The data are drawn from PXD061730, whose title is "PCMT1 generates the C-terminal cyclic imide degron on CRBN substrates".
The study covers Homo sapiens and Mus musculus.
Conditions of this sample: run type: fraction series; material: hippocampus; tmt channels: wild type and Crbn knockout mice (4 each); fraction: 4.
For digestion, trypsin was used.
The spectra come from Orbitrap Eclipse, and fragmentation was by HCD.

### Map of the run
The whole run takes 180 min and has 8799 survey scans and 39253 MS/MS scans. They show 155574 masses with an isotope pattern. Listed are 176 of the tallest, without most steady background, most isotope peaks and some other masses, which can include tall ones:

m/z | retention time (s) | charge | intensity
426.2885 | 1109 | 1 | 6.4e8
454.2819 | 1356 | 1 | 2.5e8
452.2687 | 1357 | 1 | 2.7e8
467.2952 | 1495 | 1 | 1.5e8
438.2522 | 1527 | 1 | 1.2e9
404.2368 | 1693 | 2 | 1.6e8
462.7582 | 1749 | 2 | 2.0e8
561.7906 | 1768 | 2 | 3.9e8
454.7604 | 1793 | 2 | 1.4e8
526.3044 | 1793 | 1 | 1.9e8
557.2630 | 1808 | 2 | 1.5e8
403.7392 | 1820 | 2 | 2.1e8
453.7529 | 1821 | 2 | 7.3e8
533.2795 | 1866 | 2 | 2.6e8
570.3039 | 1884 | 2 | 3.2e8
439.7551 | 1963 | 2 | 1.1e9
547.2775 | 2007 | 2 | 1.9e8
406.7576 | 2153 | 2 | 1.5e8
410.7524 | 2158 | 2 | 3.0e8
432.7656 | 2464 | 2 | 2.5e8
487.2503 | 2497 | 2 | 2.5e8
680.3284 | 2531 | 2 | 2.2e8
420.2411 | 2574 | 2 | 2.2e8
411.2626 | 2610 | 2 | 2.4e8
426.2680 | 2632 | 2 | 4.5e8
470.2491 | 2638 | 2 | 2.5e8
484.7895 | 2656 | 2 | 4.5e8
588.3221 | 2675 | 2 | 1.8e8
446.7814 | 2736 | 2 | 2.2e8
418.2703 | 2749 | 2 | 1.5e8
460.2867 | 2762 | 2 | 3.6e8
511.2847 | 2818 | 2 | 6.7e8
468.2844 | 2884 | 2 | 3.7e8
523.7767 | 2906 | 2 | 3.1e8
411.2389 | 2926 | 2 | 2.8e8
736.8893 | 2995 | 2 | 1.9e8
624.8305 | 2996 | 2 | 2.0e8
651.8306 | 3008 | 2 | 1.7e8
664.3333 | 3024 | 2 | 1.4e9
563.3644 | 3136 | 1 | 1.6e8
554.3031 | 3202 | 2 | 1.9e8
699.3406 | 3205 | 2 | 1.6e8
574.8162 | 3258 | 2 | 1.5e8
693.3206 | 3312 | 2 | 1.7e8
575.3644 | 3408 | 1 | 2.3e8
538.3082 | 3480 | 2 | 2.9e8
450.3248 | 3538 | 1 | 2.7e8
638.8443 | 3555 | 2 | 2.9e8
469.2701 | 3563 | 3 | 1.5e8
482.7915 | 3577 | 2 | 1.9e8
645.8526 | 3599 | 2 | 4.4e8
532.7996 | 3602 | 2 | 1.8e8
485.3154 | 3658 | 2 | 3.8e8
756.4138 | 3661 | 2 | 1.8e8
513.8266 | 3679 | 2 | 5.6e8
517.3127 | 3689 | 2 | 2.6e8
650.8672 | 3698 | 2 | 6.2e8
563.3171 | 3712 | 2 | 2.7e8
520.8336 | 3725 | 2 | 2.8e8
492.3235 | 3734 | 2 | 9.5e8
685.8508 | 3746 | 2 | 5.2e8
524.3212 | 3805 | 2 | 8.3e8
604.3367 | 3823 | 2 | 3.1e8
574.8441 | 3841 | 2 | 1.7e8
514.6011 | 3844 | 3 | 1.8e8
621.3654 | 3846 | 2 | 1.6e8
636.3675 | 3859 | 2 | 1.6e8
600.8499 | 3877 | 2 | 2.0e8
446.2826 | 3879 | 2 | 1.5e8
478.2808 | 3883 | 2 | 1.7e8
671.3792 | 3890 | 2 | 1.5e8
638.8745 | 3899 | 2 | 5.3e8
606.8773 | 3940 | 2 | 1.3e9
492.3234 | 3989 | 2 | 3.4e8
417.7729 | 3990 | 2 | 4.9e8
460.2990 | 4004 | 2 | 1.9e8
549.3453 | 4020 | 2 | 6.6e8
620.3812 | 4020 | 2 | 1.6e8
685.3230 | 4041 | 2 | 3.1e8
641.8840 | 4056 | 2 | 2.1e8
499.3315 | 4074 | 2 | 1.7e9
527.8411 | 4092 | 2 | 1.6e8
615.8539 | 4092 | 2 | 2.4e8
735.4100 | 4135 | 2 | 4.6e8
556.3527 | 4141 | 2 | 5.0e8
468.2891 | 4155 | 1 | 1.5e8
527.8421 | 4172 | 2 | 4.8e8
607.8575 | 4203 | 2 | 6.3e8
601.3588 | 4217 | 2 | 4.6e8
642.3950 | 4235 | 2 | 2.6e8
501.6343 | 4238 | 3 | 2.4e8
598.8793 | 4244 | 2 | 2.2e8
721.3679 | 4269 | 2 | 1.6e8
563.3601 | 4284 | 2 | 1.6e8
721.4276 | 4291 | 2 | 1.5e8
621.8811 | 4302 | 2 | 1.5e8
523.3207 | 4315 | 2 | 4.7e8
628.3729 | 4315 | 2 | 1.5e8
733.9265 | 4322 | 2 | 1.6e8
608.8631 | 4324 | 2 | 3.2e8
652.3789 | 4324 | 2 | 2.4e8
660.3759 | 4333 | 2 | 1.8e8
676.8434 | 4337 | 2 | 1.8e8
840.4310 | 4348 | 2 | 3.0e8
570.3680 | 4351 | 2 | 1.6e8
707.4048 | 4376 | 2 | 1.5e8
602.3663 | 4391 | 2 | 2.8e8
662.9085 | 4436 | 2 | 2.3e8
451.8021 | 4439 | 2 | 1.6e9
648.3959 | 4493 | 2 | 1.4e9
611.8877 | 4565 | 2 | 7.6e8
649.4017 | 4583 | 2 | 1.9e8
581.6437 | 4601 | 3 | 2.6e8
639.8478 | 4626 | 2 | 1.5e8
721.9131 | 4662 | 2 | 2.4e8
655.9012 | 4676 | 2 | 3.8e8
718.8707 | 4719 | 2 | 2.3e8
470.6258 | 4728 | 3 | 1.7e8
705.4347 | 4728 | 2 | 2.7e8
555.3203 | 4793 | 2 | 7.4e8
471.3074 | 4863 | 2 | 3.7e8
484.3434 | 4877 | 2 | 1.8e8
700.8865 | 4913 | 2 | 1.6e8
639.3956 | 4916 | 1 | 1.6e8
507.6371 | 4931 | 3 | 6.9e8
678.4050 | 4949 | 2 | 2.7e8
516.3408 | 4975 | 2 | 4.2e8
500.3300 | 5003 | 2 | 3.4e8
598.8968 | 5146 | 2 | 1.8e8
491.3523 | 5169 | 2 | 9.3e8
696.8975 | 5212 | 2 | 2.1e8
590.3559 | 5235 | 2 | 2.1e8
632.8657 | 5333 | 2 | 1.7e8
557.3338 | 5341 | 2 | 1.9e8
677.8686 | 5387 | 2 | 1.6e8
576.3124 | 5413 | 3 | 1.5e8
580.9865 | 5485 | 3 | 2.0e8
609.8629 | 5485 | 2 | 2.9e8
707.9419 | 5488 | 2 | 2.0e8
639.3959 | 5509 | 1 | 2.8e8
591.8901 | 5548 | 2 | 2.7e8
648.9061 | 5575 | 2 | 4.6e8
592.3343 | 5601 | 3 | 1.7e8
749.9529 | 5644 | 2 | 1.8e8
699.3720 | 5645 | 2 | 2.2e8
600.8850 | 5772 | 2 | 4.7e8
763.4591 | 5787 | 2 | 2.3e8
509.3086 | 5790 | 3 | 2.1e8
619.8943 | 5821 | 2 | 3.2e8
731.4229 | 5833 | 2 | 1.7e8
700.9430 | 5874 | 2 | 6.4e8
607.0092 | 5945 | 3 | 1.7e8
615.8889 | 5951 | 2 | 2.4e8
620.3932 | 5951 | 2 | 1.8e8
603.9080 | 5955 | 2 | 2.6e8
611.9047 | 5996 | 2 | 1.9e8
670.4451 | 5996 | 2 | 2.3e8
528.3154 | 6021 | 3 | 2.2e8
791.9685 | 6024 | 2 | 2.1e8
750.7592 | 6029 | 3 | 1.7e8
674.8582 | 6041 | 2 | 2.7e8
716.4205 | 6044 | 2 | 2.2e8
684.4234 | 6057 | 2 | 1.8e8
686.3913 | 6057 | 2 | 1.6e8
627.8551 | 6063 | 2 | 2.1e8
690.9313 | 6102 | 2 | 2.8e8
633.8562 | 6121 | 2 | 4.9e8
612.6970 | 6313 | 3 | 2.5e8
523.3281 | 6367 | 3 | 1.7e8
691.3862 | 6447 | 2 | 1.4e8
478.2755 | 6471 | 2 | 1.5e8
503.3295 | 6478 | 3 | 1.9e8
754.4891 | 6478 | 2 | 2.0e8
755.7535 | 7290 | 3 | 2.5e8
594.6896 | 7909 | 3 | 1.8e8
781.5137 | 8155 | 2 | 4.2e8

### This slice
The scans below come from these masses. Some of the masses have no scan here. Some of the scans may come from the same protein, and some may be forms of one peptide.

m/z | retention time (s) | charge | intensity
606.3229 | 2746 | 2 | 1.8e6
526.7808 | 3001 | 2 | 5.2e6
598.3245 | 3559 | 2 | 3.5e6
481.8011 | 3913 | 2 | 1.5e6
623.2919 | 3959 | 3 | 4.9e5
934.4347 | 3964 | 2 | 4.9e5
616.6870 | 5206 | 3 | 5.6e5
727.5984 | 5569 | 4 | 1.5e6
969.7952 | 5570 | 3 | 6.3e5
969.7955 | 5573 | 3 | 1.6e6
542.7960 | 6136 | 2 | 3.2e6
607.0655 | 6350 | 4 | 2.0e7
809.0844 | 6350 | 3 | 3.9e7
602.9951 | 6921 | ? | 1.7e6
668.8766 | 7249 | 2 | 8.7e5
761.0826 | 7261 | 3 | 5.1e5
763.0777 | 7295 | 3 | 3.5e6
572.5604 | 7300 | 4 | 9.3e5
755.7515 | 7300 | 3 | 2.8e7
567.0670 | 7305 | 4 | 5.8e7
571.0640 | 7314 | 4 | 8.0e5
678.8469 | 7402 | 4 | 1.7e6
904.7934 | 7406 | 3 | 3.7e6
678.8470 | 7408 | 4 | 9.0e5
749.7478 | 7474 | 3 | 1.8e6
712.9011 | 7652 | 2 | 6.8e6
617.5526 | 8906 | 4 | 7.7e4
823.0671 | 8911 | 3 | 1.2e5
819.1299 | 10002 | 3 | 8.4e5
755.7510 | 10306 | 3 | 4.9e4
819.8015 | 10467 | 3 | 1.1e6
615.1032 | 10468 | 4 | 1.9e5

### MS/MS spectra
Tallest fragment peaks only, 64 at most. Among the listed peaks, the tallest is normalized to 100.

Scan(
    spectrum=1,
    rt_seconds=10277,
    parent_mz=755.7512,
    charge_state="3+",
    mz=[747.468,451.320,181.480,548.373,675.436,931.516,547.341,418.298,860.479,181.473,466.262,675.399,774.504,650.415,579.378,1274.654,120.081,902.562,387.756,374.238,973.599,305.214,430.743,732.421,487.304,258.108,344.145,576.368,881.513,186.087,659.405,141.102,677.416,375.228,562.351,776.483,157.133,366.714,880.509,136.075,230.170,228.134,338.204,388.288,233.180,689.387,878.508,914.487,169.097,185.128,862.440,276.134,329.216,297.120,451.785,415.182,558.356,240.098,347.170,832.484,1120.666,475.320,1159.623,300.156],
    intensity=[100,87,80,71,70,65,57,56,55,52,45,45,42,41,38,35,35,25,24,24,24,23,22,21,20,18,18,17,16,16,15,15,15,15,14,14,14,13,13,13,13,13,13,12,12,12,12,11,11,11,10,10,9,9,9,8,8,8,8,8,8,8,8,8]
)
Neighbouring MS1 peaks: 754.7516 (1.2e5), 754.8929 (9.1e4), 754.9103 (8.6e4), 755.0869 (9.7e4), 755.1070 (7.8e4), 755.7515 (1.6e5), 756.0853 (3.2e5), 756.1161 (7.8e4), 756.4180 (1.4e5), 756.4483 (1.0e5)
Peak annotations: 451.320 (y1) | 579.378 (y2) | 650.415 (y3) | 747.468 (y4) | 374.238 (y4++) | 878.508 (y5) | 418.298 (b1) | 547.341 (b2) | 675.399 (b3) | 732.421 (b4) | 860.479 (b5) | 931.516 (b6) | 1159.623 (b8) | 1274.654 (b9) | 562.351 (y2-NH3) | 914.487 (b6-NH3) | 832.484 (a5) | 141.102 (int PA-CO) | 157.133 (int AI-CO) | 169.097 (int PA) | 185.128 (int AI) | 186.087 (int QG) | 240.098 (int EQ-H2O) | 258.108 (int EQ) | 300.156 (int AID) | 344.145 (int IDD) | 415.182 (int AIDD) | 305.214 (whole tag)
ID: (+304.21)-LEQGQAIDDLMPAQK(+304.21) (99%)
From: Creatine kinase B-type (Ckb, Q04447)

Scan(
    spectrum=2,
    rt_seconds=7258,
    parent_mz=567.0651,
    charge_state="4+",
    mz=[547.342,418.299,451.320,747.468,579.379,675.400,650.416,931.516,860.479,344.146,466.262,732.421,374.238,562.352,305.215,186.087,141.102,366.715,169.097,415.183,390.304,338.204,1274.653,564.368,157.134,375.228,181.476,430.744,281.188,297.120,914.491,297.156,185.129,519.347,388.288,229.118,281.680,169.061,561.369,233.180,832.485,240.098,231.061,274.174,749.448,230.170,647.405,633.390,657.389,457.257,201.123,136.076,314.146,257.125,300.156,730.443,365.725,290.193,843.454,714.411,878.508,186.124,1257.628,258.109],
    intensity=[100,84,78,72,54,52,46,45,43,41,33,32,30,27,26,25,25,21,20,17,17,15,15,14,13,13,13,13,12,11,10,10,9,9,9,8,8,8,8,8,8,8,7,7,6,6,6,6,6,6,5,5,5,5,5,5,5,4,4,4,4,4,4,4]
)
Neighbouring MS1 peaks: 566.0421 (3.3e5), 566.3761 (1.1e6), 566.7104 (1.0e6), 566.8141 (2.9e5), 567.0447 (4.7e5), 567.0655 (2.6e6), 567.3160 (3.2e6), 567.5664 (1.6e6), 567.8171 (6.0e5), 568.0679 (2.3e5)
Same neutral mass as scan 1, at another charge, but 50 min earlier. The peaks in common include scan 1's b6, b9, y1, y2, y3, y4, y4++ and y5.
Peak annotations: 451.320 (y1) | 579.379 (y2) | 290.193 (y2++) | 650.416 (y3) | 747.468 (y4) | 374.238 (y4++) | 878.508 (y5) | 418.299 (b1) | 547.342 (b2) | 675.400 (b3) | 732.421 (b4) | 860.479 (b5) | 931.516 (b6) | 1274.653 (b9) | 561.369 (y2-H2O) | 562.352 (y2-NH3) | 281.680 (y2-NH3++) | 633.390 (y3-NH3) | 730.443 (y4-NH3) | 365.725 (y4-NH3++) | 657.389 (b3-H2O) | 714.411 (b4-H2O) | 843.454 (b5-NH3) | 914.491 (b6-NH3) | 1257.628 (b9-NH3) | 390.304 (a1) | 519.347 (a2) | 647.405 (a3) | 832.485 (a5) | 141.102 (int PA-CO) | 157.134 (int AI-CO) | 169.097 (int PA) | 185.129 (int AI) | 186.087 (int QG) | 201.123 (int ID-CO) | 229.118 (int ID) | 231.061 (int DD) | 240.098 (int EQ-H2O) | 257.125 (int GQA) | 258.109 (int EQ) | 297.156 (int PAQ) | 300.156 (int AID) | 314.146 (int QGQ) | 344.146 (int IDD) | 415.183 (int AIDD) | 305.215 (whole tag)
ID: (+304.21)-LEQGQAIDDLMPAQK(+304.21) (99%)
From: Creatine kinase B-type (Ckb, Q04447)

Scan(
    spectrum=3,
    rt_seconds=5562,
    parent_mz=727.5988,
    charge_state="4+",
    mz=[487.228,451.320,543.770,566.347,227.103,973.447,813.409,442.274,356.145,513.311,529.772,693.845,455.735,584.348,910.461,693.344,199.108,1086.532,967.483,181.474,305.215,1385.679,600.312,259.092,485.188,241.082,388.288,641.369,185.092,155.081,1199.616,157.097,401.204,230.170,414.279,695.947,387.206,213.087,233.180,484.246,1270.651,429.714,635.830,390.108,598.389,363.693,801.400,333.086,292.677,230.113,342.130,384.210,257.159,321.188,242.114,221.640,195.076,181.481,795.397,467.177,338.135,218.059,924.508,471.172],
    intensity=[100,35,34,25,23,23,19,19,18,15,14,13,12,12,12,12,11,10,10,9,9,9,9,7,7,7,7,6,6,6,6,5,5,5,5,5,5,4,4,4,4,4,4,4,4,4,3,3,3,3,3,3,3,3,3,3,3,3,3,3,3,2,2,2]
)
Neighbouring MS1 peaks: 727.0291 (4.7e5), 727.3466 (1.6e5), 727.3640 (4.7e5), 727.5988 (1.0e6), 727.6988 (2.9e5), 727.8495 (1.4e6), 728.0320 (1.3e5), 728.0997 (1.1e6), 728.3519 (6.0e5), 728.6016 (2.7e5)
Peak annotations: 451.320 (y1) | 566.347 (y2) | 363.693 (y3++) | 813.409 (y4) | 910.461 (y5) | 455.735 (y5++) | 967.483 (y6) | 484.246 (y6++) | 442.274 (b1) | 221.640 (b1++) | 513.311 (b2) | 257.159 (b2++) | 584.348 (b3) | 292.677 (b3++) | 641.369 (b4) | 321.188 (b4++) | 801.400 (b5) | 401.204 (b5++) | 429.714 (b6++) | 973.447 (b7) | 487.228 (b7++) | 1086.532 (b8) | 543.770 (b8++) | 1199.616 (b9) | 600.312 (b9++) | 1270.651 (b10) | 635.830 (b10++) | 1385.679 (b11) | 693.344 (b11++) | 795.397 (y4-H2O) | 414.279 (a1) | 155.081 (int GP) | 157.097 (int PS-CO) | 185.092 (int PS) | 199.108 (int PE-CO) | 213.087 (int DP) | 218.059 (int GC(+57.02)) | 227.103 (int PE) | 241.082 (int EE-H2O) | 242.114 (int GPS) | 259.092 (int EE) | 333.086 (int C(+57.02)GD) | 338.135 (int PEE-H2O) | 342.130 (int DPE) | 356.145 (int PEE) | 390.108 (int GC(+57.02)GD) | 471.172 (int DPEE) | 485.188 (int PEEE) | 305.215 (whole tag) | 693.845 (b11++ M+1)
ID: (+304.21)-HAAGC(+57.02)GDIIADPEEEAGPSC(+57.02)DK(+304.21) (99%)
From: Isoform 2 of APC membrane recruitment protein 2 (Amer2, Q8CCJ4-2)

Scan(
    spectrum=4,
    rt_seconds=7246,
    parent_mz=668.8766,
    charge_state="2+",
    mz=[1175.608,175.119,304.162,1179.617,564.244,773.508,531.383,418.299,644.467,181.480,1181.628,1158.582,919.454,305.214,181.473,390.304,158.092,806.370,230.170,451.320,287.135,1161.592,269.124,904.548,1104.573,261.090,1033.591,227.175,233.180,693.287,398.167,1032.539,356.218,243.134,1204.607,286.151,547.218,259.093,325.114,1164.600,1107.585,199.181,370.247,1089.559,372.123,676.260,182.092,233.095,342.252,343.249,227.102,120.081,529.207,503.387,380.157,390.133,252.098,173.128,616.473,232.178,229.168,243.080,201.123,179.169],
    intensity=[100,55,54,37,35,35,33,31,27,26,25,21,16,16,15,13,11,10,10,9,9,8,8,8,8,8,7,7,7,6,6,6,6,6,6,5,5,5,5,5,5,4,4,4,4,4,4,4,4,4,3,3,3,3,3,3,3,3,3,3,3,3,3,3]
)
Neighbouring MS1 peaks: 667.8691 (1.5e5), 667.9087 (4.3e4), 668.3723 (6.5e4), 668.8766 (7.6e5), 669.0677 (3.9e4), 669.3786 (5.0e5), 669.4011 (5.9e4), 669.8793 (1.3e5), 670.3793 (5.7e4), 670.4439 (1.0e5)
Peak annotations: 175.119 (y1) | 304.162 (y2) | 564.244 (y4) | 693.287 (y5) | 806.370 (y6) | 919.454 (y7) | 418.299 (b1) | 531.383 (b2) | 644.467 (b3) | 773.508 (b4) | 904.548 (b5) | 1033.591 (b6) | 158.092 (y1-NH3) | 286.151 (y2-H2O) | 287.135 (y2-NH3) | 547.218 (y4-NH3) | 676.260 (y5-NH3) | 390.304 (a1) | 503.387 (a2) | 616.473 (a3) | 199.181 (int LI-CO) | 227.175 (int LI) | 233.095 (int EM-CO) | 243.080 (int EM-H2O) | 243.134 (int IE) | 259.093 (int EQ(+0.98)) | 261.090 (int EM) | 356.218 (int LIE) | 372.123 (int EME-H2O) | 390.133 (int EME) | 305.214 (whole tag)
ID: (+304.21)-LLIEMEQ(+0.98)R (99%)
From: Creatine kinase B-type (Ckb, Q04447)

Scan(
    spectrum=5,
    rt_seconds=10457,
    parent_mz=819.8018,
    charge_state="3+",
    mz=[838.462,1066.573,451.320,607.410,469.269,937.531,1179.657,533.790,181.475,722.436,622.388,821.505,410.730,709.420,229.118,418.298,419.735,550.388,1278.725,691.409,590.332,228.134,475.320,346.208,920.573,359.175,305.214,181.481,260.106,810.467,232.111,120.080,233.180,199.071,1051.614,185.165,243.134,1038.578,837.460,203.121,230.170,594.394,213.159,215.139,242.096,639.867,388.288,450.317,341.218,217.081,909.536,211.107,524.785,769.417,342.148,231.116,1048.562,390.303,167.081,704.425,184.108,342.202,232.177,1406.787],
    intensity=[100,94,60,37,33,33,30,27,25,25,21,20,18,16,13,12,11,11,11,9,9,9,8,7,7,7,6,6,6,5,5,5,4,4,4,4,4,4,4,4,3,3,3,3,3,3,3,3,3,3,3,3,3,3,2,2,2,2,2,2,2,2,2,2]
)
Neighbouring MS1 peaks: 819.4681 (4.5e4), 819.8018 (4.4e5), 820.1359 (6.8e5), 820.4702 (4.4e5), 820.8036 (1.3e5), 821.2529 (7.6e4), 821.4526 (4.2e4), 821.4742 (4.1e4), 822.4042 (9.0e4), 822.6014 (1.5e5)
Peak annotations: 451.320 (y1) | 550.388 (y2) | 607.410 (y3) | 722.436 (y4) | 821.505 (y5) | 920.573 (y6) | 1051.614 (y7) | 639.867 (y9++) | 810.467 (y12++) | 418.298 (b1) | 475.320 (b2) | 622.388 (b3) | 709.420 (b4) | 838.462 (b5) | 937.531 (b6) | 1066.573 (b7) | 1179.657 (b8) | 1278.725 (b9) | 1406.787 (b10) | 704.425 (y4-H2O) | 691.409 (b4-H2O) | 1048.562 (b7-H2O) | 390.303 (a1) | 594.394 (a3) | 909.536 (a6) | 1038.578 (a7) | 185.165 (int LV-CO) | 199.071 (int SE-H2O) | 203.121 (int MV-CO) | 211.107 (int EV-H2O) | 213.159 (int LV) | 215.139 (int EL-CO) | 217.081 (int SE) | 228.134 (int VQ) | 229.118 (int EV) | 231.116 (int MV) | 232.111 (int QM-CO) | 243.134 (int EL) | 260.106 (int QM) | 341.218 (int LVQ) | 342.202 (int VEL) | 359.175 (int VQM) | 120.080 (F immonium) | 305.214 (whole tag)
ID: (+304.21)-LGFSEVELVQMVVDGVK(+304.21) (99%)
From: Creatine kinase B-type (Ckb, Q04447)

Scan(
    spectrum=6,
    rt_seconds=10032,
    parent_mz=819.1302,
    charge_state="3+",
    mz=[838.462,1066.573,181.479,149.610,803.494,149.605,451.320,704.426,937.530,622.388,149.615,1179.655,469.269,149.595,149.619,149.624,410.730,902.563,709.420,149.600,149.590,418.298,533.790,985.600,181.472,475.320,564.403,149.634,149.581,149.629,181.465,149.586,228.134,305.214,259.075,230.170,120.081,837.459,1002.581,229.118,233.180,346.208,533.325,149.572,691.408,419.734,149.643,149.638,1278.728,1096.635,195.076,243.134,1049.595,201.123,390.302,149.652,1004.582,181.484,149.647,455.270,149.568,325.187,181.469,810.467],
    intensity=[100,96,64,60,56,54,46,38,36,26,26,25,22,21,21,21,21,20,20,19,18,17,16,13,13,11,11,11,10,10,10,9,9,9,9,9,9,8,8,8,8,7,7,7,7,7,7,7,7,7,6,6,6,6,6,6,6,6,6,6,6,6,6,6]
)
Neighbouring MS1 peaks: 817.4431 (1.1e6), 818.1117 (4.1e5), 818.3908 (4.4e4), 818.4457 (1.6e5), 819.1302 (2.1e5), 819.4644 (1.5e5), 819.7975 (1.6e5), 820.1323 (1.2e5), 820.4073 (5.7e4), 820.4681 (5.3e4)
Compared with scan 5, this peptide measures about 2.01 Da lighter. Shared peaks include that scan's b3, b4, b5, b6, b7, b8, b9 and y1. Shifted by that mass: that scan's y7 to 1049.595.
Peak annotations: 451.320 (y1) | 704.426 (y4) | 803.494 (y5) | 902.563 (y6) | 1049.595 (y7) | 418.298 (b1) | 475.320 (b2) | 622.388 (b3) | 709.420 (b4) | 838.462 (b5) | 937.530 (b6) | 1066.573 (b7) | 1179.655 (b8) | 1278.728 (b9) | 985.600 (y7-CH4SO) | 691.408 (b4-H2O) | 390.302 (a1) | 810.467 (a5) | 201.123 (int EV-CO) | 228.134 (int VQ) | 229.118 (int EV) | 243.134 (int EL) | 120.081 (F immonium) | 305.214 (whole tag)
ID: (+304.21)-LGFSEVELVQM(+15.99)VVD(-18.01)GVK(+304.21) (85%)
From: Creatine kinase B-type (Ckb, Q04447)

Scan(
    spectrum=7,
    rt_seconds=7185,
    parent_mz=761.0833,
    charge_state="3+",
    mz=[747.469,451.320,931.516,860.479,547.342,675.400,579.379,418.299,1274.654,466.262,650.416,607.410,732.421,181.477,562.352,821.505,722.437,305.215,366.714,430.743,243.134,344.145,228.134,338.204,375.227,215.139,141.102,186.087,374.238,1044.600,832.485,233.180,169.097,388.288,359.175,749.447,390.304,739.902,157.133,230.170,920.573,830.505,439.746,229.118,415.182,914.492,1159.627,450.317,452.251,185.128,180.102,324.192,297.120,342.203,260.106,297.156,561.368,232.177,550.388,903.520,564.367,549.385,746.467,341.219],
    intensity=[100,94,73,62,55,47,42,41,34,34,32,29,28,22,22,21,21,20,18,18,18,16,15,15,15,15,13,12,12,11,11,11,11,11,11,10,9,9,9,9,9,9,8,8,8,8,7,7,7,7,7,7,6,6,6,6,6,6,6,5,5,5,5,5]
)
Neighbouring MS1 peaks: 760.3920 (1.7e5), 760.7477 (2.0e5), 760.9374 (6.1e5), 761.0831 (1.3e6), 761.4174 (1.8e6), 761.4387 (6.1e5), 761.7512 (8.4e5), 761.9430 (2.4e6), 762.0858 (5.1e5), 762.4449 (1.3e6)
Against scan 1, this peptide measures about 16.00 Da heavier. The peaks in common include that scan's b6, b8, b9, y1, y2, y3, y4 and y4++.
Peak annotations: 451.320 (y1) | 579.379 (y2) | 650.416 (y3) | 747.469 (y4) | 374.238 (y4++) | 418.299 (b1) | 547.342 (b2) | 675.400 (b3) | 732.421 (b4) | 860.479 (b5) | 931.516 (b6) | 1044.600 (b7) | 1159.627 (b8) | 1274.654 (b9) | 561.368 (y2-H2O) | 562.352 (y2-NH3) | 830.505 (y5-CH4SO) | 914.492 (b6-NH3) | 390.304 (a1) | 832.485 (a5) | 903.520 (a6) | 141.102 (int PA-CO) | 157.133 (int AI-CO) | 169.097 (int PA) | 185.128 (int AI) | 186.087 (int QG) | 229.118 (int ID) | 297.156 (int PAQ) | 344.145 (int IDD) | 415.182 (int AIDD) | 305.215 (whole tag)
ID: (+304.21)-LEQGQAIDDLM(+15.99)PAQK(+304.21) (99%)
From: Creatine kinase B-type (Ckb, Q04447)

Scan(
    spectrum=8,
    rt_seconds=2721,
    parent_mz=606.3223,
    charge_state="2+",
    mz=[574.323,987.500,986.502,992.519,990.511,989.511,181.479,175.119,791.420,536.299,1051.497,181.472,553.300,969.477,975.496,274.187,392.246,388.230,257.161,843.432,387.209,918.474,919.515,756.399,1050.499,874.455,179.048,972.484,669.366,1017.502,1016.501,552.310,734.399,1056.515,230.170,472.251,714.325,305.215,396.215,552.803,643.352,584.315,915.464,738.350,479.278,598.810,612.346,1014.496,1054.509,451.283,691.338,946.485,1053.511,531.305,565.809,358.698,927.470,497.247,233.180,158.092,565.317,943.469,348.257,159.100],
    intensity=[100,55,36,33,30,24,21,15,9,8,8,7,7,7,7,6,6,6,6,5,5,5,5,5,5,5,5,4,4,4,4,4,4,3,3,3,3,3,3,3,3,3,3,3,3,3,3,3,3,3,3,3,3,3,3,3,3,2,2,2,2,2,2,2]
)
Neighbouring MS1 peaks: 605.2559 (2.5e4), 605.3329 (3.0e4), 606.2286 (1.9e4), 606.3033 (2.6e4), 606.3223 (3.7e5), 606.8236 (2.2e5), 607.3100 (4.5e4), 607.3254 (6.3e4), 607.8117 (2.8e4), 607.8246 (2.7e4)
Peak annotations: 175.119 (y1) | 274.187 (y2) | 392.246 (b1) | 479.278 (b2) | 536.299 (b3) | 734.399 (b5) | 791.420 (b6) | 158.092 (y1-NH3) | 257.161 (y2-NH3) | 612.346 (y6-CH4SO) | 669.366 (y7-CH4SO) | 756.399 (y8-CH4SO) | 874.455 (b7-CH4SO) | 451.283 (a2) | 574.323 (precursor-CH4SO++) | 305.215 (whole tag)
ID: (+304.21)-SSGPTGM(+15.99)VR (90%)
From: Isoform 2 of APC membrane recruitment protein 2 (Amer2, Q8CCJ4-2) (or a close relative)

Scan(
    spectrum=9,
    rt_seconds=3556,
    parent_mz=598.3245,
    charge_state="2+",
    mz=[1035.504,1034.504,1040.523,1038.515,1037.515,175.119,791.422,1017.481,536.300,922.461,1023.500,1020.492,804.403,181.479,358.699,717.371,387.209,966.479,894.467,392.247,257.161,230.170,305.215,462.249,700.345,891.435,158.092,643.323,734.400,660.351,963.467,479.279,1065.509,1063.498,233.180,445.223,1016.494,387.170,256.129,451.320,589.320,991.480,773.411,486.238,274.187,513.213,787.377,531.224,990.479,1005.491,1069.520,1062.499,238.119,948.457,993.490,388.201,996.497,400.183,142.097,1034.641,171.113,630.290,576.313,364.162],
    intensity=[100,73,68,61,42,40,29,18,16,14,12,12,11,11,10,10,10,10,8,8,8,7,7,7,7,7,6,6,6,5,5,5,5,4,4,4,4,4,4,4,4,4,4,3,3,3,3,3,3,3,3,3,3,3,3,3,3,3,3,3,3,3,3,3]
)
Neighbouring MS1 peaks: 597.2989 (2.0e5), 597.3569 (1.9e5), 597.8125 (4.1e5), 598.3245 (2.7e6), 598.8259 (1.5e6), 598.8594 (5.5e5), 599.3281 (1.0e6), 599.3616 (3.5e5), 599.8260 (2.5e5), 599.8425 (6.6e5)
Compared with scan 8, this peptide measures about 16.00 Da lighter. Shared peaks include that scan's b1, b2, b3, b5, b6, y1 and y2.
Peak annotations: 175.119 (y1) | 274.187 (y2) | 462.249 (y4) | 660.351 (y6) | 717.371 (y7) | 804.403 (y8) | 392.247 (b1) | 479.279 (b2) | 536.300 (b3) | 734.400 (b5) | 791.422 (b6) | 922.461 (b7) | 158.092 (y1-NH3) | 257.161 (y2-NH3) | 388.201 (y3-NH3) | 445.223 (y4-NH3) | 643.323 (y6-NH3) | 700.345 (y7-NH3) | 787.377 (y8-NH3) | 773.411 (b6-H2O) | 894.467 (a7) | 589.320 (precursor-H2O++) | 238.119 (int GPT-H2O) | 256.129 (int GPT) | 387.170 (int PTGM) | 486.238 (int PTGMV) | 305.215 (whole tag)
ID: (+304.21)-SSGPTGMVR (99%)
From: Isoform 2 of APC membrane recruitment protein 2 (Amer2, Q8CCJ4-2) (or a close relative)

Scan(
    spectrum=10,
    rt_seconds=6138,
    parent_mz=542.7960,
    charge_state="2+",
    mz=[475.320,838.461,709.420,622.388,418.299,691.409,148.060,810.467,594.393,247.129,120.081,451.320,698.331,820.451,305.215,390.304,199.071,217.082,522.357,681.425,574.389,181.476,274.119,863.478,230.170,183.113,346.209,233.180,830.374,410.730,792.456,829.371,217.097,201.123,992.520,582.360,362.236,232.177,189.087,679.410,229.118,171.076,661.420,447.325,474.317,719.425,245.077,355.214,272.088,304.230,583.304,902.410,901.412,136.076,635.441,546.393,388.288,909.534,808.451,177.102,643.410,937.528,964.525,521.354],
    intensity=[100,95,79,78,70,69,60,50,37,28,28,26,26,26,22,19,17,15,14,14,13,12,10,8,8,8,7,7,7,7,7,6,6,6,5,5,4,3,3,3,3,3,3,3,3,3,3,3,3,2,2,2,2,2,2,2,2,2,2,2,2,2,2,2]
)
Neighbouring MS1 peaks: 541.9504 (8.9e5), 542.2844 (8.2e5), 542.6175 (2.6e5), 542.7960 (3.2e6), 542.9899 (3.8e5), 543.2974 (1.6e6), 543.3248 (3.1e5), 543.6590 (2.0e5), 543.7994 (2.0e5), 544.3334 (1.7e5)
Against scan 5, the neutral mass is about 1372.81 Da lighter. The peaks in common include scan 5's b1, b2, b3, b4, b5 and b6.
Peak annotations: 148.060 (y1) | 247.129 (y2) | 418.299 (b1) | 475.320 (b2) | 622.388 (b3) | 709.420 (b4) | 838.461 (b5) | 937.528 (b6) | 229.118 (y2-H2O) | 691.409 (b4-H2O) | 820.451 (b5-H2O) | 390.304 (a1) | 447.325 (a2) | 594.393 (a3) | 681.425 (a4) | 810.467 (a5) | 909.534 (a6) | 189.087 (int SE-CO) | 199.071 (int SE-H2O) | 217.082 (int SE) | 120.081 (F immonium) | 305.215 (whole tag)
ID: (+304.21)-LGFSEVE (98%)
From: Creatine kinase B-type (Ckb, Q04447) (or a close relative)

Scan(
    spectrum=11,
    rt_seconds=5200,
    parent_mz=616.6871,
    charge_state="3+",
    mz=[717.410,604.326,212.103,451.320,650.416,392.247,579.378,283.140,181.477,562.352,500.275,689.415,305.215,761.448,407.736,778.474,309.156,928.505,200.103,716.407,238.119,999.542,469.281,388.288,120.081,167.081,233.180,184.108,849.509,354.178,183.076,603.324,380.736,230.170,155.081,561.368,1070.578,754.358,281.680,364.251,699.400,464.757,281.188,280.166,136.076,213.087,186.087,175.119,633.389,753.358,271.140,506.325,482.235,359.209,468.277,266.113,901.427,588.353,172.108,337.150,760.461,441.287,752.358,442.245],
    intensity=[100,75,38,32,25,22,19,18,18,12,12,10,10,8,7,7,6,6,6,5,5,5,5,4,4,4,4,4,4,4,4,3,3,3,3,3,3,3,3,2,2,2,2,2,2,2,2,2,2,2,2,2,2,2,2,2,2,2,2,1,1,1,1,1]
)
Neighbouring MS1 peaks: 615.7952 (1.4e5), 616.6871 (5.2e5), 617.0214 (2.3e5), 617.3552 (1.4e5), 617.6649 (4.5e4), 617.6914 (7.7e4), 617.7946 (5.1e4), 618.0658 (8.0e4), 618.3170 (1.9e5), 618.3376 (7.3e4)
Peak annotations: 451.320 (y1) | 579.378 (y2) | 650.416 (y3) | 778.474 (y4) | 849.509 (y5) | 392.247 (b1) | 604.326 (b3) | 717.410 (b4) | 928.505 (b6) | 999.542 (b7) | 1070.578 (b8) | 561.368 (y2-H2O) | 562.352 (y2-NH3) | 281.680 (y2-NH3++) | 633.389 (y3-NH3) | 760.461 (y4-H2O) | 761.448 (y4-NH3) | 699.400 (b4-H2O) | 364.251 (a1) | 689.415 (a4) | 172.108 (int AQ-CO) | 184.108 (int PN-CO) | 186.087 (int NA) | 200.103 (int AQ) | 212.103 (int PN) | 213.087 (int PD) | 271.140 (int AAQ) | 283.140 (int PNA) | 354.178 (int PNAA) | 482.235 (int PNAAQ) | 305.215 (whole tag)
ID: (+304.21)-SPDLPNAAQAQK(+304.21) (99%)
From: SWI/SNF-related matrix-associated actin-dependent regulator of chromatin subfamily A member 5 (Smarca5, Q91ZW3)

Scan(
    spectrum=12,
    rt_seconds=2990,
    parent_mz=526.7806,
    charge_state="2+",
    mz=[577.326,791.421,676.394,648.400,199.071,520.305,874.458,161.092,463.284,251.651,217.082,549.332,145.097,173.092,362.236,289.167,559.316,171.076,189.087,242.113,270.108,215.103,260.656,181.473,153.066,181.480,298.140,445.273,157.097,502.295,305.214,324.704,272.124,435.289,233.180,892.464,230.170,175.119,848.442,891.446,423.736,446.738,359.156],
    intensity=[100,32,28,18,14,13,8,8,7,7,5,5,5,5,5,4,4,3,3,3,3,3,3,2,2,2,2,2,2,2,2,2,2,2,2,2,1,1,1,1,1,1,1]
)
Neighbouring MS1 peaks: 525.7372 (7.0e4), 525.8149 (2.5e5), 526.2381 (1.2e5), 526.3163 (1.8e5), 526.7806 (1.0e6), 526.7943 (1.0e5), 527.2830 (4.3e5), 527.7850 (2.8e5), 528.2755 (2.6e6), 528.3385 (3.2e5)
Peak annotations: 161.092 (y2) | 362.236 (b1) | 463.284 (b2) | 520.305 (b3) | 577.326 (b4) | 676.394 (b5) | 791.421 (b6) | 892.464 (b7) | 359.156 (y4-H2O) | 445.273 (b2-H2O) | 502.295 (b3-H2O) | 559.316 (b4-H2O) | 874.458 (b7-H2O) | 435.289 (a2) | 549.332 (a4) | 648.400 (a5) | 145.097 (int TA-CO) | 157.097 (int GV) | 173.092 (int TA) | 189.087 (int DT-CO) | 199.071 (int DT-H2O) | 215.103 (int VD) | 217.082 (int DT) | 272.124 (int GVD) | 305.214 (whole tag)
ID: (+304.21)-GTGGVDTAA (99%)
From: Creatine kinase B-type (Ckb, Q04447) (or a close relative)

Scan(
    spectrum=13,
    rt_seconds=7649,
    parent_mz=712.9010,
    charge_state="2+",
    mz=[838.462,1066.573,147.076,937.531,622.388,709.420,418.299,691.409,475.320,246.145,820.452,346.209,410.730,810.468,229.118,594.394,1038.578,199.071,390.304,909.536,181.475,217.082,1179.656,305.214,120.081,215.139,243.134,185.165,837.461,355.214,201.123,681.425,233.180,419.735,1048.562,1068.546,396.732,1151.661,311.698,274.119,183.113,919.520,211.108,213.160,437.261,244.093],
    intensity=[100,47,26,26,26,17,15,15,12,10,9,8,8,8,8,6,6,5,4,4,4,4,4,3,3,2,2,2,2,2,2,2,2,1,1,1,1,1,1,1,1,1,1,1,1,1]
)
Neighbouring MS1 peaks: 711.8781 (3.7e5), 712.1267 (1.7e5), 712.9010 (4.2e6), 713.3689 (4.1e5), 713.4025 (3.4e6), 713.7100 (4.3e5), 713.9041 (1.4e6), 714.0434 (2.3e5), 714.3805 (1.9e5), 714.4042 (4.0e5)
Against scan 10, this peptide measures about 340.21 Da heavier. The peaks in common include scan 10's b1, b2, b3, b4, b5 and b6.
Peak annotations: 147.076 (y1) | 246.145 (y2) | 418.299 (b1) | 475.320 (b2) | 622.388 (b3) | 709.420 (b4) | 838.462 (b5) | 937.531 (b6) | 1066.573 (b7) | 1179.656 (b8) | 229.118 (y2-NH3) | 691.409 (b4-H2O) | 820.452 (b5-H2O) | 919.520 (b6-H2O) | 1048.562 (b7-H2O) | 390.304 (a1) | 594.394 (a3) | 681.425 (a4) | 810.468 (a5) | 909.536 (a6) | 1038.578 (a7) | 1151.661 (a8) | 185.165 (int LV-CO) | 199.071 (int SE-H2O) | 213.160 (int LV) | 215.139 (int EL-CO) | 217.082 (int SE) | 243.134 (int EL) | 120.081 (F immonium) | 305.214 (whole tag)
ID: (+304.21)-LGFSEVELVQ (99%)
From: Creatine kinase B-type (Ckb, Q04447)

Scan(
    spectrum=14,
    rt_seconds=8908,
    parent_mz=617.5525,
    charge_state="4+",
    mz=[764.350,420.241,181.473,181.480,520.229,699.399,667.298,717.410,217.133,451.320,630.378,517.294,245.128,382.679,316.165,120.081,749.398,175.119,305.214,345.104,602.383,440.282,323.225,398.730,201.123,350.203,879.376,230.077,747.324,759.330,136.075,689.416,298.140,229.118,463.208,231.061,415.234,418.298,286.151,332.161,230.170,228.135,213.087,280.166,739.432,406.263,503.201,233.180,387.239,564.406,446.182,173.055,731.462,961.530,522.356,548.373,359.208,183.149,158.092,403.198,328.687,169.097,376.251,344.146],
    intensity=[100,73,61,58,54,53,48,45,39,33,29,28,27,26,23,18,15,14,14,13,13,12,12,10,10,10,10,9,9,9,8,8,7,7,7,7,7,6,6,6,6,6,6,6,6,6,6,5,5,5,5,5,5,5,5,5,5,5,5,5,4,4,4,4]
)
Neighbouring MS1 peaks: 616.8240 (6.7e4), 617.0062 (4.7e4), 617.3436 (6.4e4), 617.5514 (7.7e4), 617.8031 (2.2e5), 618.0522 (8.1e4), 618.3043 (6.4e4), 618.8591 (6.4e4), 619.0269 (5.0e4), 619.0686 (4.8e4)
Peak annotations: 175.119 (y1) | 463.208 (y3) | 520.229 (y4) | 667.298 (y5) | 764.350 (y6) | 382.679 (y6++) | 879.376 (y7) | 420.241 (b1) | 517.294 (b2) | 630.378 (b3) | 717.410 (b4) | 961.530 (b6) | 158.092 (y1-NH3) | 286.151 (y2-NH3) | 446.182 (y3-NH3) | 503.201 (y4-NH3) | 747.324 (y6-NH3) | 699.399 (b4-H2O) | 602.383 (a3) | 689.416 (a4) | 173.055 (int GD) | 201.123 (int LS) | 213.087 (int DP) | 217.133 (int PF-CO) | 228.135 (int AVG) | 229.118 (int DL) | 230.077 (int GGD) | 231.061 (int DD) | 245.128 (int PF) | 316.165 (int PFA) | 332.161 (int SPF) | 344.146 (int DDL) | 345.104 (int GGDD) | 403.198 (int SPFA) | 415.234 (int PFAV) | 120.081 (F immonium) | 305.214 (whole tag)
ID: (+304.21)-DPLSPFAVGGDDLDPFGC(+57.02)QR (99%)
From: Proteasome inhibitor PI31 subunit (Psmf1, Q8BHL8)

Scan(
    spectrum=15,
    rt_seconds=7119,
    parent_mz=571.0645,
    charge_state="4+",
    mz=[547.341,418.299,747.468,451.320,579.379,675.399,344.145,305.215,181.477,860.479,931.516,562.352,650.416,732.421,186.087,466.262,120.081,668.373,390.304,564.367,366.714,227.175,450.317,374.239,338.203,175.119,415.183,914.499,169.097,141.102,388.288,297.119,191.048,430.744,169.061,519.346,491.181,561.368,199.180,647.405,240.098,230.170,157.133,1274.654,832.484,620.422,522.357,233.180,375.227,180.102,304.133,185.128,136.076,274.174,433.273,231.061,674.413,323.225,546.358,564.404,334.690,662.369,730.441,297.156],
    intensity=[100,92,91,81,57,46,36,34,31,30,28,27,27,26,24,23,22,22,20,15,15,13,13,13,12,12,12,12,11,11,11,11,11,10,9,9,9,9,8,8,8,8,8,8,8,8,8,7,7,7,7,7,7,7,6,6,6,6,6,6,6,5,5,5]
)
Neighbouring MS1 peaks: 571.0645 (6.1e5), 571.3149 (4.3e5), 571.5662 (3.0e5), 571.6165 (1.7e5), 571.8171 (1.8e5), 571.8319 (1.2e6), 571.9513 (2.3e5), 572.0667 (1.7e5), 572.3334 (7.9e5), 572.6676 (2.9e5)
The same neutral mass as scan 7, in a different charge state. Recurring here: scan 7's b5, b6, b9, y1, y2, y3, y4 and y4++.
Peak annotations: 451.320 (y1) | 579.379 (y2) | 650.416 (y3) | 747.468 (y4) | 374.239 (y4++) | 418.299 (b1) | 547.341 (b2) | 675.399 (b3) | 732.421 (b4) | 860.479 (b5) | 931.516 (b6) | 1274.654 (b9) | 561.368 (y2-H2O) | 562.352 (y2-NH3) | 730.441 (y4-NH3) | 914.499 (b6-NH3) | 390.304 (a1) | 519.346 (a2) | 647.405 (a3) | 832.484 (a5) | 141.102 (int PA-CO) | 157.133 (int AI-CO) | 169.097 (int PA) | 185.128 (int AI) | 186.087 (int QG) | 231.061 (int DD) | 297.156 (int PAQ) | 344.145 (int IDD) | 415.183 (int AIDD) | 491.181 (int DDLM(+15.99)) | 305.215 (whole tag)
ID: (+304.21)-LEQGQAIDDLM(+15.99)PAQK(+304.21) (99%)
From: Creatine kinase B-type (Ckb, Q04447)

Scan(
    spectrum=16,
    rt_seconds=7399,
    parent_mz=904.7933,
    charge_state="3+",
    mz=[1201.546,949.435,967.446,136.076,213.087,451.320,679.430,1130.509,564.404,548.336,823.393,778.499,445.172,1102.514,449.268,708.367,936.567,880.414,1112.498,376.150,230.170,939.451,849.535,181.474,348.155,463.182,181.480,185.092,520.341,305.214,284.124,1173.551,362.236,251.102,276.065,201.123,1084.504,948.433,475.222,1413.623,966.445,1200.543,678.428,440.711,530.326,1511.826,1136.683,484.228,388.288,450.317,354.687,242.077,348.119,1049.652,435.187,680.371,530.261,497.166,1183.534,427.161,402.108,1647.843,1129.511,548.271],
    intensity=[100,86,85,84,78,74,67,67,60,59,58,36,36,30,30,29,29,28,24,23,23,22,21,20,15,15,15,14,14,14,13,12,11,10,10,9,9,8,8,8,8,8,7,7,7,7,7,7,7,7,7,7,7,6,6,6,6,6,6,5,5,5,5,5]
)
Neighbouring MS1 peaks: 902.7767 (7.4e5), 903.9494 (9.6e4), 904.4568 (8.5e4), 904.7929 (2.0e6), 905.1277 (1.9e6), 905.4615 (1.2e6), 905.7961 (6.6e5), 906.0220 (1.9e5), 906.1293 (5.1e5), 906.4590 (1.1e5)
Peak annotations: 451.320 (y1) | 564.404 (y2) | 679.430 (y3) | 778.499 (y4) | 849.535 (y5) | 936.567 (y6) | 1049.652 (y7) | 1136.683 (y8) | 1511.826 (y11) | 362.236 (b1) | 449.268 (b2) | 548.336 (b3) | 708.367 (b4) | 823.393 (b5) | 880.414 (b6) | 967.446 (b7) | 1130.509 (b8) | 1201.546 (b9) | 1413.623 (b11) | 530.326 (b3-H2O) | 949.435 (b7-H2O) | 1112.498 (b8-H2O) | 1183.534 (b9-H2O) | 520.341 (a3) | 680.371 (a4) | 939.451 (a7) | 1102.514 (a8) | 1173.551 (a9) | 185.092 (int PD-CO) | 201.123 (int SL) | 213.087 (int PD) | 251.102 (int SY) | 276.065 (int C(+57.02)D) | 284.124 (int APD) | 376.150 (int PDY) | 463.182 (int PDYS) | 136.076 (Y immonium) | 305.214 (whole tag)
ID: (+304.21)-GSVC(+57.02)DGSYAPDYSLSAVDLK(+304.21) (99%)
From: Dual specificity calcium/calmodulin-dependent 3',5'-cyclic nucleotide phosphodiesterase 1A (Pde1a, Q61481)

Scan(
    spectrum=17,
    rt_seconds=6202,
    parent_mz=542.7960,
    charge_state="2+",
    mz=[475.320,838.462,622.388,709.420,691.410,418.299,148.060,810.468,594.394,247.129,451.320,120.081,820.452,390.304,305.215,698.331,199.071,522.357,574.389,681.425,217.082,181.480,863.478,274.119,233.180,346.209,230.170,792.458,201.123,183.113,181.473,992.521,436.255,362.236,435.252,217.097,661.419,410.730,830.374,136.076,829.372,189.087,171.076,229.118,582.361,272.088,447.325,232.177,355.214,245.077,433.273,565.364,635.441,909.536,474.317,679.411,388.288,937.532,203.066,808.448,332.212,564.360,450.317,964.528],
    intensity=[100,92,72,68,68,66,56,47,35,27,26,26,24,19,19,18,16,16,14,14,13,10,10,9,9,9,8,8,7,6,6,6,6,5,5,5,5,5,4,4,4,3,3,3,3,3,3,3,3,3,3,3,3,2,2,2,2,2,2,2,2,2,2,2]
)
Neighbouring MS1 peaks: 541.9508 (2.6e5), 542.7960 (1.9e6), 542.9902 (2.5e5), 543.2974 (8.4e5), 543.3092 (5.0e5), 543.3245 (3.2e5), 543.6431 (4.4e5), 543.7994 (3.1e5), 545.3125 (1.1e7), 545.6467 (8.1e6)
Same precursor as scan 10. Recurring here: that scan's b1, b2, b3, b4, b5, b6, y1 and y2.
Peak annotations: 148.060 (y1) | 247.129 (y2) | 418.299 (b1) | 475.320 (b2) | 622.388 (b3) | 709.420 (b4) | 838.462 (b5) | 937.532 (b6) | 229.118 (y2-H2O) | 691.410 (b4-H2O) | 820.452 (b5-H2O) | 390.304 (a1) | 447.325 (a2) | 594.394 (a3) | 681.425 (a4) | 810.468 (a5) | 909.536 (a6) | 189.087 (int SE-CO) | 199.071 (int SE-H2O) | 217.082 (int SE) | 120.081 (F immonium) | 305.215 (whole tag)
ID: (+304.21)-LGFSEVE (98%)
From: Creatine kinase B-type (Ckb, Q04447) (or a close relative)

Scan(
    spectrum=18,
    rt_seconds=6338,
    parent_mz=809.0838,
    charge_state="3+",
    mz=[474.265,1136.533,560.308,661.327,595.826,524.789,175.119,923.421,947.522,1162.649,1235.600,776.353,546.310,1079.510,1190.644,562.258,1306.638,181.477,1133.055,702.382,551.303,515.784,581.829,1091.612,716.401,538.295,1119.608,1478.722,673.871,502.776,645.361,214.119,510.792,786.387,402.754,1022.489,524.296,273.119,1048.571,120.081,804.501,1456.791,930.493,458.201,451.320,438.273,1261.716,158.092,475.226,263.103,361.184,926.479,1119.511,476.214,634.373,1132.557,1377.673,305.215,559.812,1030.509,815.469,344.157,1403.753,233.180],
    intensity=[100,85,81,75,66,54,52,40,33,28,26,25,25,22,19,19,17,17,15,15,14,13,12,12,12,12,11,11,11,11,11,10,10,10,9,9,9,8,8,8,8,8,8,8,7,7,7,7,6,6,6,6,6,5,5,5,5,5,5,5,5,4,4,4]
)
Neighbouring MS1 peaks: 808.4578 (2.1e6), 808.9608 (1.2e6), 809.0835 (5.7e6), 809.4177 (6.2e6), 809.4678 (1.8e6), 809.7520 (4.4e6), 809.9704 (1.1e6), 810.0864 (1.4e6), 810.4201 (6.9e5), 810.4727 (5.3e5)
Peak annotations: 175.119 (y1) | 361.184 (y3) | 475.226 (y4) | 562.258 (y5) | 661.327 (y6) | 776.353 (y7) | 923.421 (y8) | 1022.489 (y9) | 1079.510 (y10) | 1136.533 (y11) | 1235.600 (y12) | 1306.638 (y13) | 1377.673 (y14) | 1478.722 (y15) | 947.522 (b7) | 474.265 (b7++) | 1048.571 (b8) | 524.789 (b8++) | 1119.608 (b9) | 560.308 (b9++) | 1190.644 (b10) | 595.826 (b10++) | 645.361 (b11++) | 673.871 (b12++) | 1403.753 (b13) | 702.382 (b13++) | 158.092 (y1-NH3) | 273.119 (y2-NH3) | 344.157 (y3-NH3) | 458.201 (y4-NH3) | 1119.511 (y11-NH3) | 716.401 (b5-NH3) | 815.469 (b6-NH3) | 930.493 (b7-NH3) | 515.784 (b8-H2O++) | 551.303 (b9-H2O++) | 1091.612 (a9) | 1162.649 (a10) | 214.119 (int GGV) | 263.103 (int FD) | 120.081 (F immonium) | 305.215 (whole tag)
ID: (+304.21)-RGTGGVDTAAVGGVFDVSNADR (99%)
From: Creatine kinase B-type (Ckb, Q04447)

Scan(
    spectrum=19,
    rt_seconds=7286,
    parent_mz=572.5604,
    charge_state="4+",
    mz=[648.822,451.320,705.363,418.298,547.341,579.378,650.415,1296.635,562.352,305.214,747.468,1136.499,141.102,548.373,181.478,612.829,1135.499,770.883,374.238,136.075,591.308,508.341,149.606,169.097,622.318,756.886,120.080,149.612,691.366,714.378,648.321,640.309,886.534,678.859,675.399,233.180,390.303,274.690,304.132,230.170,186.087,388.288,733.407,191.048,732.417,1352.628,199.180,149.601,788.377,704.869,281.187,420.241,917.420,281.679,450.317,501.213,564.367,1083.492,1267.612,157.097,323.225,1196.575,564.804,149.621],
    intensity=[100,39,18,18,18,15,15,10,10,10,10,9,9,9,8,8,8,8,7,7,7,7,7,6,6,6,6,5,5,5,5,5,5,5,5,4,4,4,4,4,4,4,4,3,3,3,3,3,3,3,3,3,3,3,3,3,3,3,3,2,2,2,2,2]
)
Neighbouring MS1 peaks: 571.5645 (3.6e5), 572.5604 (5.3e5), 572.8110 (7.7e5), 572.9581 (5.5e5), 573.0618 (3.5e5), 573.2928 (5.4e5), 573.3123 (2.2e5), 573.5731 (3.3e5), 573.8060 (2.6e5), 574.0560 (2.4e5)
Compared with scan 1, this peptide measures about 21.98 Da heavier. The peaks in common include scan 1's b2, b3, b4, y1, y2, y3, y4 and y4++. Moved by the same mass: that scan's b9 to 1296.635.
Peak annotations: 451.320 (y1) | 579.378 (y2) | 650.415 (y3) | 747.468 (y4) | 374.238 (y4++) | 622.318 (y8++) | 678.859 (y9++) | 714.378 (y10++) | 418.298 (b1) | 547.341 (b2) | 675.399 (b3) | 732.417 (b4) | 1296.635 (b9) | 562.352 (y2-NH3) | 281.679 (y2-NH3++) | 390.303 (a1) | 305.214 (whole tag)
ID: (+304.21)-LEQGQAIDDLMPAQK(+304.21) with a sodium ion in place of a proton (+21.982 Da) (unlocalised) (90%)
From: Creatine kinase B-type (Ckb, Q04447)

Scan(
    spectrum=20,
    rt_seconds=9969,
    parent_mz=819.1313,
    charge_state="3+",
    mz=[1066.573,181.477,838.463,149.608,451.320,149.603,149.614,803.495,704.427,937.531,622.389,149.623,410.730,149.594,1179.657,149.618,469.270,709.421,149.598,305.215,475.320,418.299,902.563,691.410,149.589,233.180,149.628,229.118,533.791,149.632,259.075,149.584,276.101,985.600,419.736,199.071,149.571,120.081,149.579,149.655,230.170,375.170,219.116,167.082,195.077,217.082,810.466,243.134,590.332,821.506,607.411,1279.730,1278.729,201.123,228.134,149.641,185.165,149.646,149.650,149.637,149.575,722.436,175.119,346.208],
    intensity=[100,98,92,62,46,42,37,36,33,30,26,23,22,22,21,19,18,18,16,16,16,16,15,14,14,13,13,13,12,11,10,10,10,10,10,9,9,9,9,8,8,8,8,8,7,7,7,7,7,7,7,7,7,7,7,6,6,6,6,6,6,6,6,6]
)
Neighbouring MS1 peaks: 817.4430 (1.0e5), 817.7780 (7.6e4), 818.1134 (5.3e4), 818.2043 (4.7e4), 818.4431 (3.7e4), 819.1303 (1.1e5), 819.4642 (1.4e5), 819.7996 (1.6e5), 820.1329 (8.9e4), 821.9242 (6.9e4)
Peak annotations: none
ID: no peptide assigned

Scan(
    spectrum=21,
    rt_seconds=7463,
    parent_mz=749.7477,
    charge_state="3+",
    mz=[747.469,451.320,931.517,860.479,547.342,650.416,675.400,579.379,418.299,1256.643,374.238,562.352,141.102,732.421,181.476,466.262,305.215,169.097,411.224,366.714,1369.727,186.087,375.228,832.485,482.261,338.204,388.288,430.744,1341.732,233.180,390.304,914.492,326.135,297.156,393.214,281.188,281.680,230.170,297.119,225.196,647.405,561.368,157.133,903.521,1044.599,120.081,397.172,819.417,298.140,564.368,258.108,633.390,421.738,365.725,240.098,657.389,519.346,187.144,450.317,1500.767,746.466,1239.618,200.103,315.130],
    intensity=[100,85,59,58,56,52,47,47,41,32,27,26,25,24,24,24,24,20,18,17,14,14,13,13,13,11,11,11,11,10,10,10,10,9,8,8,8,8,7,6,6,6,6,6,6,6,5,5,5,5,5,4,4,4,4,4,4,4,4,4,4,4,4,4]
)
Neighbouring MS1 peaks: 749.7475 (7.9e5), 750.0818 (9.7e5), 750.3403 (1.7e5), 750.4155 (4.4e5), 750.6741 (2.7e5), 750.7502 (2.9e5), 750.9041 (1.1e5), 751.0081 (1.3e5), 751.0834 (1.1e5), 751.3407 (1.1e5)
Peak annotations: 451.320 (y1) | 579.379 (y2) | 650.416 (y3) | 747.469 (y4) | 374.238 (y4++) | 418.299 (b1) | 547.342 (b2) | 675.400 (b3) | 732.421 (b4) | 860.479 (b5) | 931.517 (b6) | 1044.599 (b7) | 1256.643 (b9) | 1369.727 (b10) | 1500.767 (b11) | 561.368 (y2-H2O) | 562.352 (y2-NH3) | 281.680 (y2-NH3++) | 633.390 (y3-NH3) | 365.725 (y4-NH3++) | 657.389 (b3-H2O) | 914.492 (b6-NH3) | 1239.618 (b9-NH3) | 390.304 (a1) | 519.346 (a2) | 647.405 (a3) | 832.485 (a5) | 903.521 (a6) | 1341.732 (a10) | 141.102 (int PA-CO) | 169.097 (int PA) | 186.087 (int QG) | 200.103 (int QA) | 240.098 (int EQ-H2O) | 258.108 (int EQ) | 297.119 (int EQG-H2O) | 297.156 (int PAQ) | 315.130 (int EQG) | 326.135 (int ID(-18.01)D) | 397.172 (int AID(-18.01)D) | 305.215 (whole tag)
ID: (+304.21)-LEQGQAID(-18.01)DLMPAQK(+304.21) (45%) / (+304.21)-LEQGQAIDD(-18.01)LMPAQK(+304.21) (45%)
From: Creatine kinase B-type (Ckb, Q04447)

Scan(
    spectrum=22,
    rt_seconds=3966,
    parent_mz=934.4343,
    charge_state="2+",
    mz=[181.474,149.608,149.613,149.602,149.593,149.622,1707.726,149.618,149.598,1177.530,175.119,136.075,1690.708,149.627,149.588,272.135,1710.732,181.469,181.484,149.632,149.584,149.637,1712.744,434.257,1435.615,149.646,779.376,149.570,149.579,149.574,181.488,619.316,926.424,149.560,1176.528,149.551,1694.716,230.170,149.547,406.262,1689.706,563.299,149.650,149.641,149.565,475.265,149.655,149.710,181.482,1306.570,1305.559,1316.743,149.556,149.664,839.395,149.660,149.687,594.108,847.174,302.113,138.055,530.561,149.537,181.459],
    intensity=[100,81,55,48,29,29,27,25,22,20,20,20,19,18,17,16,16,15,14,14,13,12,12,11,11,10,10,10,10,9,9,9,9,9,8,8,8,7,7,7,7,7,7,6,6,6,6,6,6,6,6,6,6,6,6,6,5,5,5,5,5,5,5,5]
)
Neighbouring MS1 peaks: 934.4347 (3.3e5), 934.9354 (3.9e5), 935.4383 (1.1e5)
Peak annotations: 175.119 (y1) | 475.265 (y4) | 619.316 (y6) | 839.395 (y8) | 926.424 (y9) | 1176.528 (y11) | 1305.559 (y12) | 434.257 (b1) | 563.299 (b2) | 779.376 (b4) | 1306.570 (b9) | 272.135 (y2-NH3) | 406.262 (a1) | 136.075 (Y immonium)
ID: (+304.21)-EEESYSGYGSSVNR (90%)
From: RNA-binding protein 12B-A (Rbm12b1, Q80YR9) (or a close relative)

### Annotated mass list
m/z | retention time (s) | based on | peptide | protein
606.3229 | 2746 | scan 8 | (+304.21)-SSGPTGM(+15.99)VR | Amer2 (or a close relative)
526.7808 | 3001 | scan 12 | (+304.21)-GTGGVDTAA | Ckb (or a close relative)
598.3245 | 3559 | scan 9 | (+304.21)-SSGPTGMVR | Amer2 (or a close relative)
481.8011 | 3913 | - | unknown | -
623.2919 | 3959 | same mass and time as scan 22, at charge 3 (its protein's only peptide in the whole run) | (+304.21)-EEESYSGYGSSVNR | Rbm12b1 (or a close relative) (rests on one peptide)
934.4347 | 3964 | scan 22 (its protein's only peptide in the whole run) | (+304.21)-EEESYSGYGSSVNR | Rbm12b1 (or a close relative) (rests on one peptide)
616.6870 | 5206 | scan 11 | (+304.21)-SPDLPNAAQAQK(+304.21) | Smarca5
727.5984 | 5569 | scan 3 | (+304.21)-HAAGC(+57.02)GDIIADPEEEAGPSC(+57.02)DK(+304.21) | Amer2
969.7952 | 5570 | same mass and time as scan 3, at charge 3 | (+304.21)-HAAGC(+57.02)GDIIADPEEEAGPSC(+57.02)DK(+304.21) | Amer2
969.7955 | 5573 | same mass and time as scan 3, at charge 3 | (+304.21)-HAAGC(+57.02)GDIIADPEEEAGPSC(+57.02)DK(+304.21) | Amer2
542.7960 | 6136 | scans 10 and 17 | (+304.21)-LGFSEVE | Ckb (or a close relative)
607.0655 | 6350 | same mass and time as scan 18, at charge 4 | (+304.21)-RGTGGVDTAAVGGVFDVSNADR | Ckb
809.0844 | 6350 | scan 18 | (+304.21)-RGTGGVDTAAVGGVFDVSNADR | Ckb
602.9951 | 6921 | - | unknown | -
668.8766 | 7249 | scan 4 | (+304.21)-LLIEMEQ(+0.98)R | Ckb
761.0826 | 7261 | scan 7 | (+304.21)-LEQGQAIDDLM(+15.99)PAQK(+304.21) | Ckb
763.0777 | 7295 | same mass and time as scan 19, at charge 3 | (+304.21)-LEQGQAIDDLMPAQK(+304.21) and a sodium ion in place of a proton (+21.982 Da), position not fixed by the fragments | Ckb
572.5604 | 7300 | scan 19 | (+304.21)-LEQGQAIDDLMPAQK(+304.21), carrying a sodium ion in place of a proton (+21.982 Da) at an undetermined site | Ckb
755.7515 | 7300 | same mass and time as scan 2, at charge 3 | (+304.21)-LEQGQAIDDLMPAQK(+304.21) | Ckb
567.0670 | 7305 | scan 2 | (+304.21)-LEQGQAIDDLMPAQK(+304.21) | Ckb
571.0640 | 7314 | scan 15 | (+304.21)-LEQGQAIDDLM(+15.99)PAQK(+304.21) | Ckb
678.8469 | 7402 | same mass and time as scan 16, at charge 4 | (+304.21)-GSVC(+57.02)DGSYAPDYSLSAVDLK(+304.21) | Pde1a
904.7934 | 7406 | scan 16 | (+304.21)-GSVC(+57.02)DGSYAPDYSLSAVDLK(+304.21) | Pde1a
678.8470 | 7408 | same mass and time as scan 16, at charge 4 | (+304.21)-GSVC(+57.02)DGSYAPDYSLSAVDLK(+304.21) | Pde1a
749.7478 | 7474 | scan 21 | (+304.21)-LEQGQAID(-18.01)DLMPAQK(+304.21) (site uncertain) | Ckb
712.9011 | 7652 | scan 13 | (+304.21)-LGFSEVELVQ | Ckb
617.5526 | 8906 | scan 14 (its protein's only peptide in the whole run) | (+304.21)-DPLSPFAVGGDDLDPFGC(+57.02)QR | Psmf1 (rests on one peptide)
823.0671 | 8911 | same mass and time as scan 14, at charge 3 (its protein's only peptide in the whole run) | (+304.21)-DPLSPFAVGGDDLDPFGC(+57.02)QR | Psmf1 (rests on one peptide)
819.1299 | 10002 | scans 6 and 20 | (+304.21)-LGFSEVELVQM(+15.99)VVD(-18.01)GVK(+304.21) | Ckb
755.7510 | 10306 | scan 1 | (+304.21)-LEQGQAIDDLMPAQK(+304.21) | Ckb
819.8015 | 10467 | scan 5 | (+304.21)-LGFSEVELVQMVVDGVK(+304.21) | Ckb
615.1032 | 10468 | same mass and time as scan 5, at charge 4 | (+304.21)-LGFSEVELVQMVVDGVK(+304.21) | Ckb

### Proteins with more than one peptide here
- Scans 1, 2, 4, 5, 6, 7, 10, 12, 13, 15, 17, 18, 19 and 21: 7 peptides of Creatine kinase B-type (Ckb, Q04447). These scans cover residues 320-381 of its 381 residues. 2 of the peptides could also come from a close relative.
- Scans 3, 8 and 9: 2 peptides of Isoform 2 of APC membrane recruitment protein 2 (Amer2, Q8CCJ4-2). These scans cover residues 89-97 and 252-273 of its 546 residues. 1 of the peptides could also come from a close relative.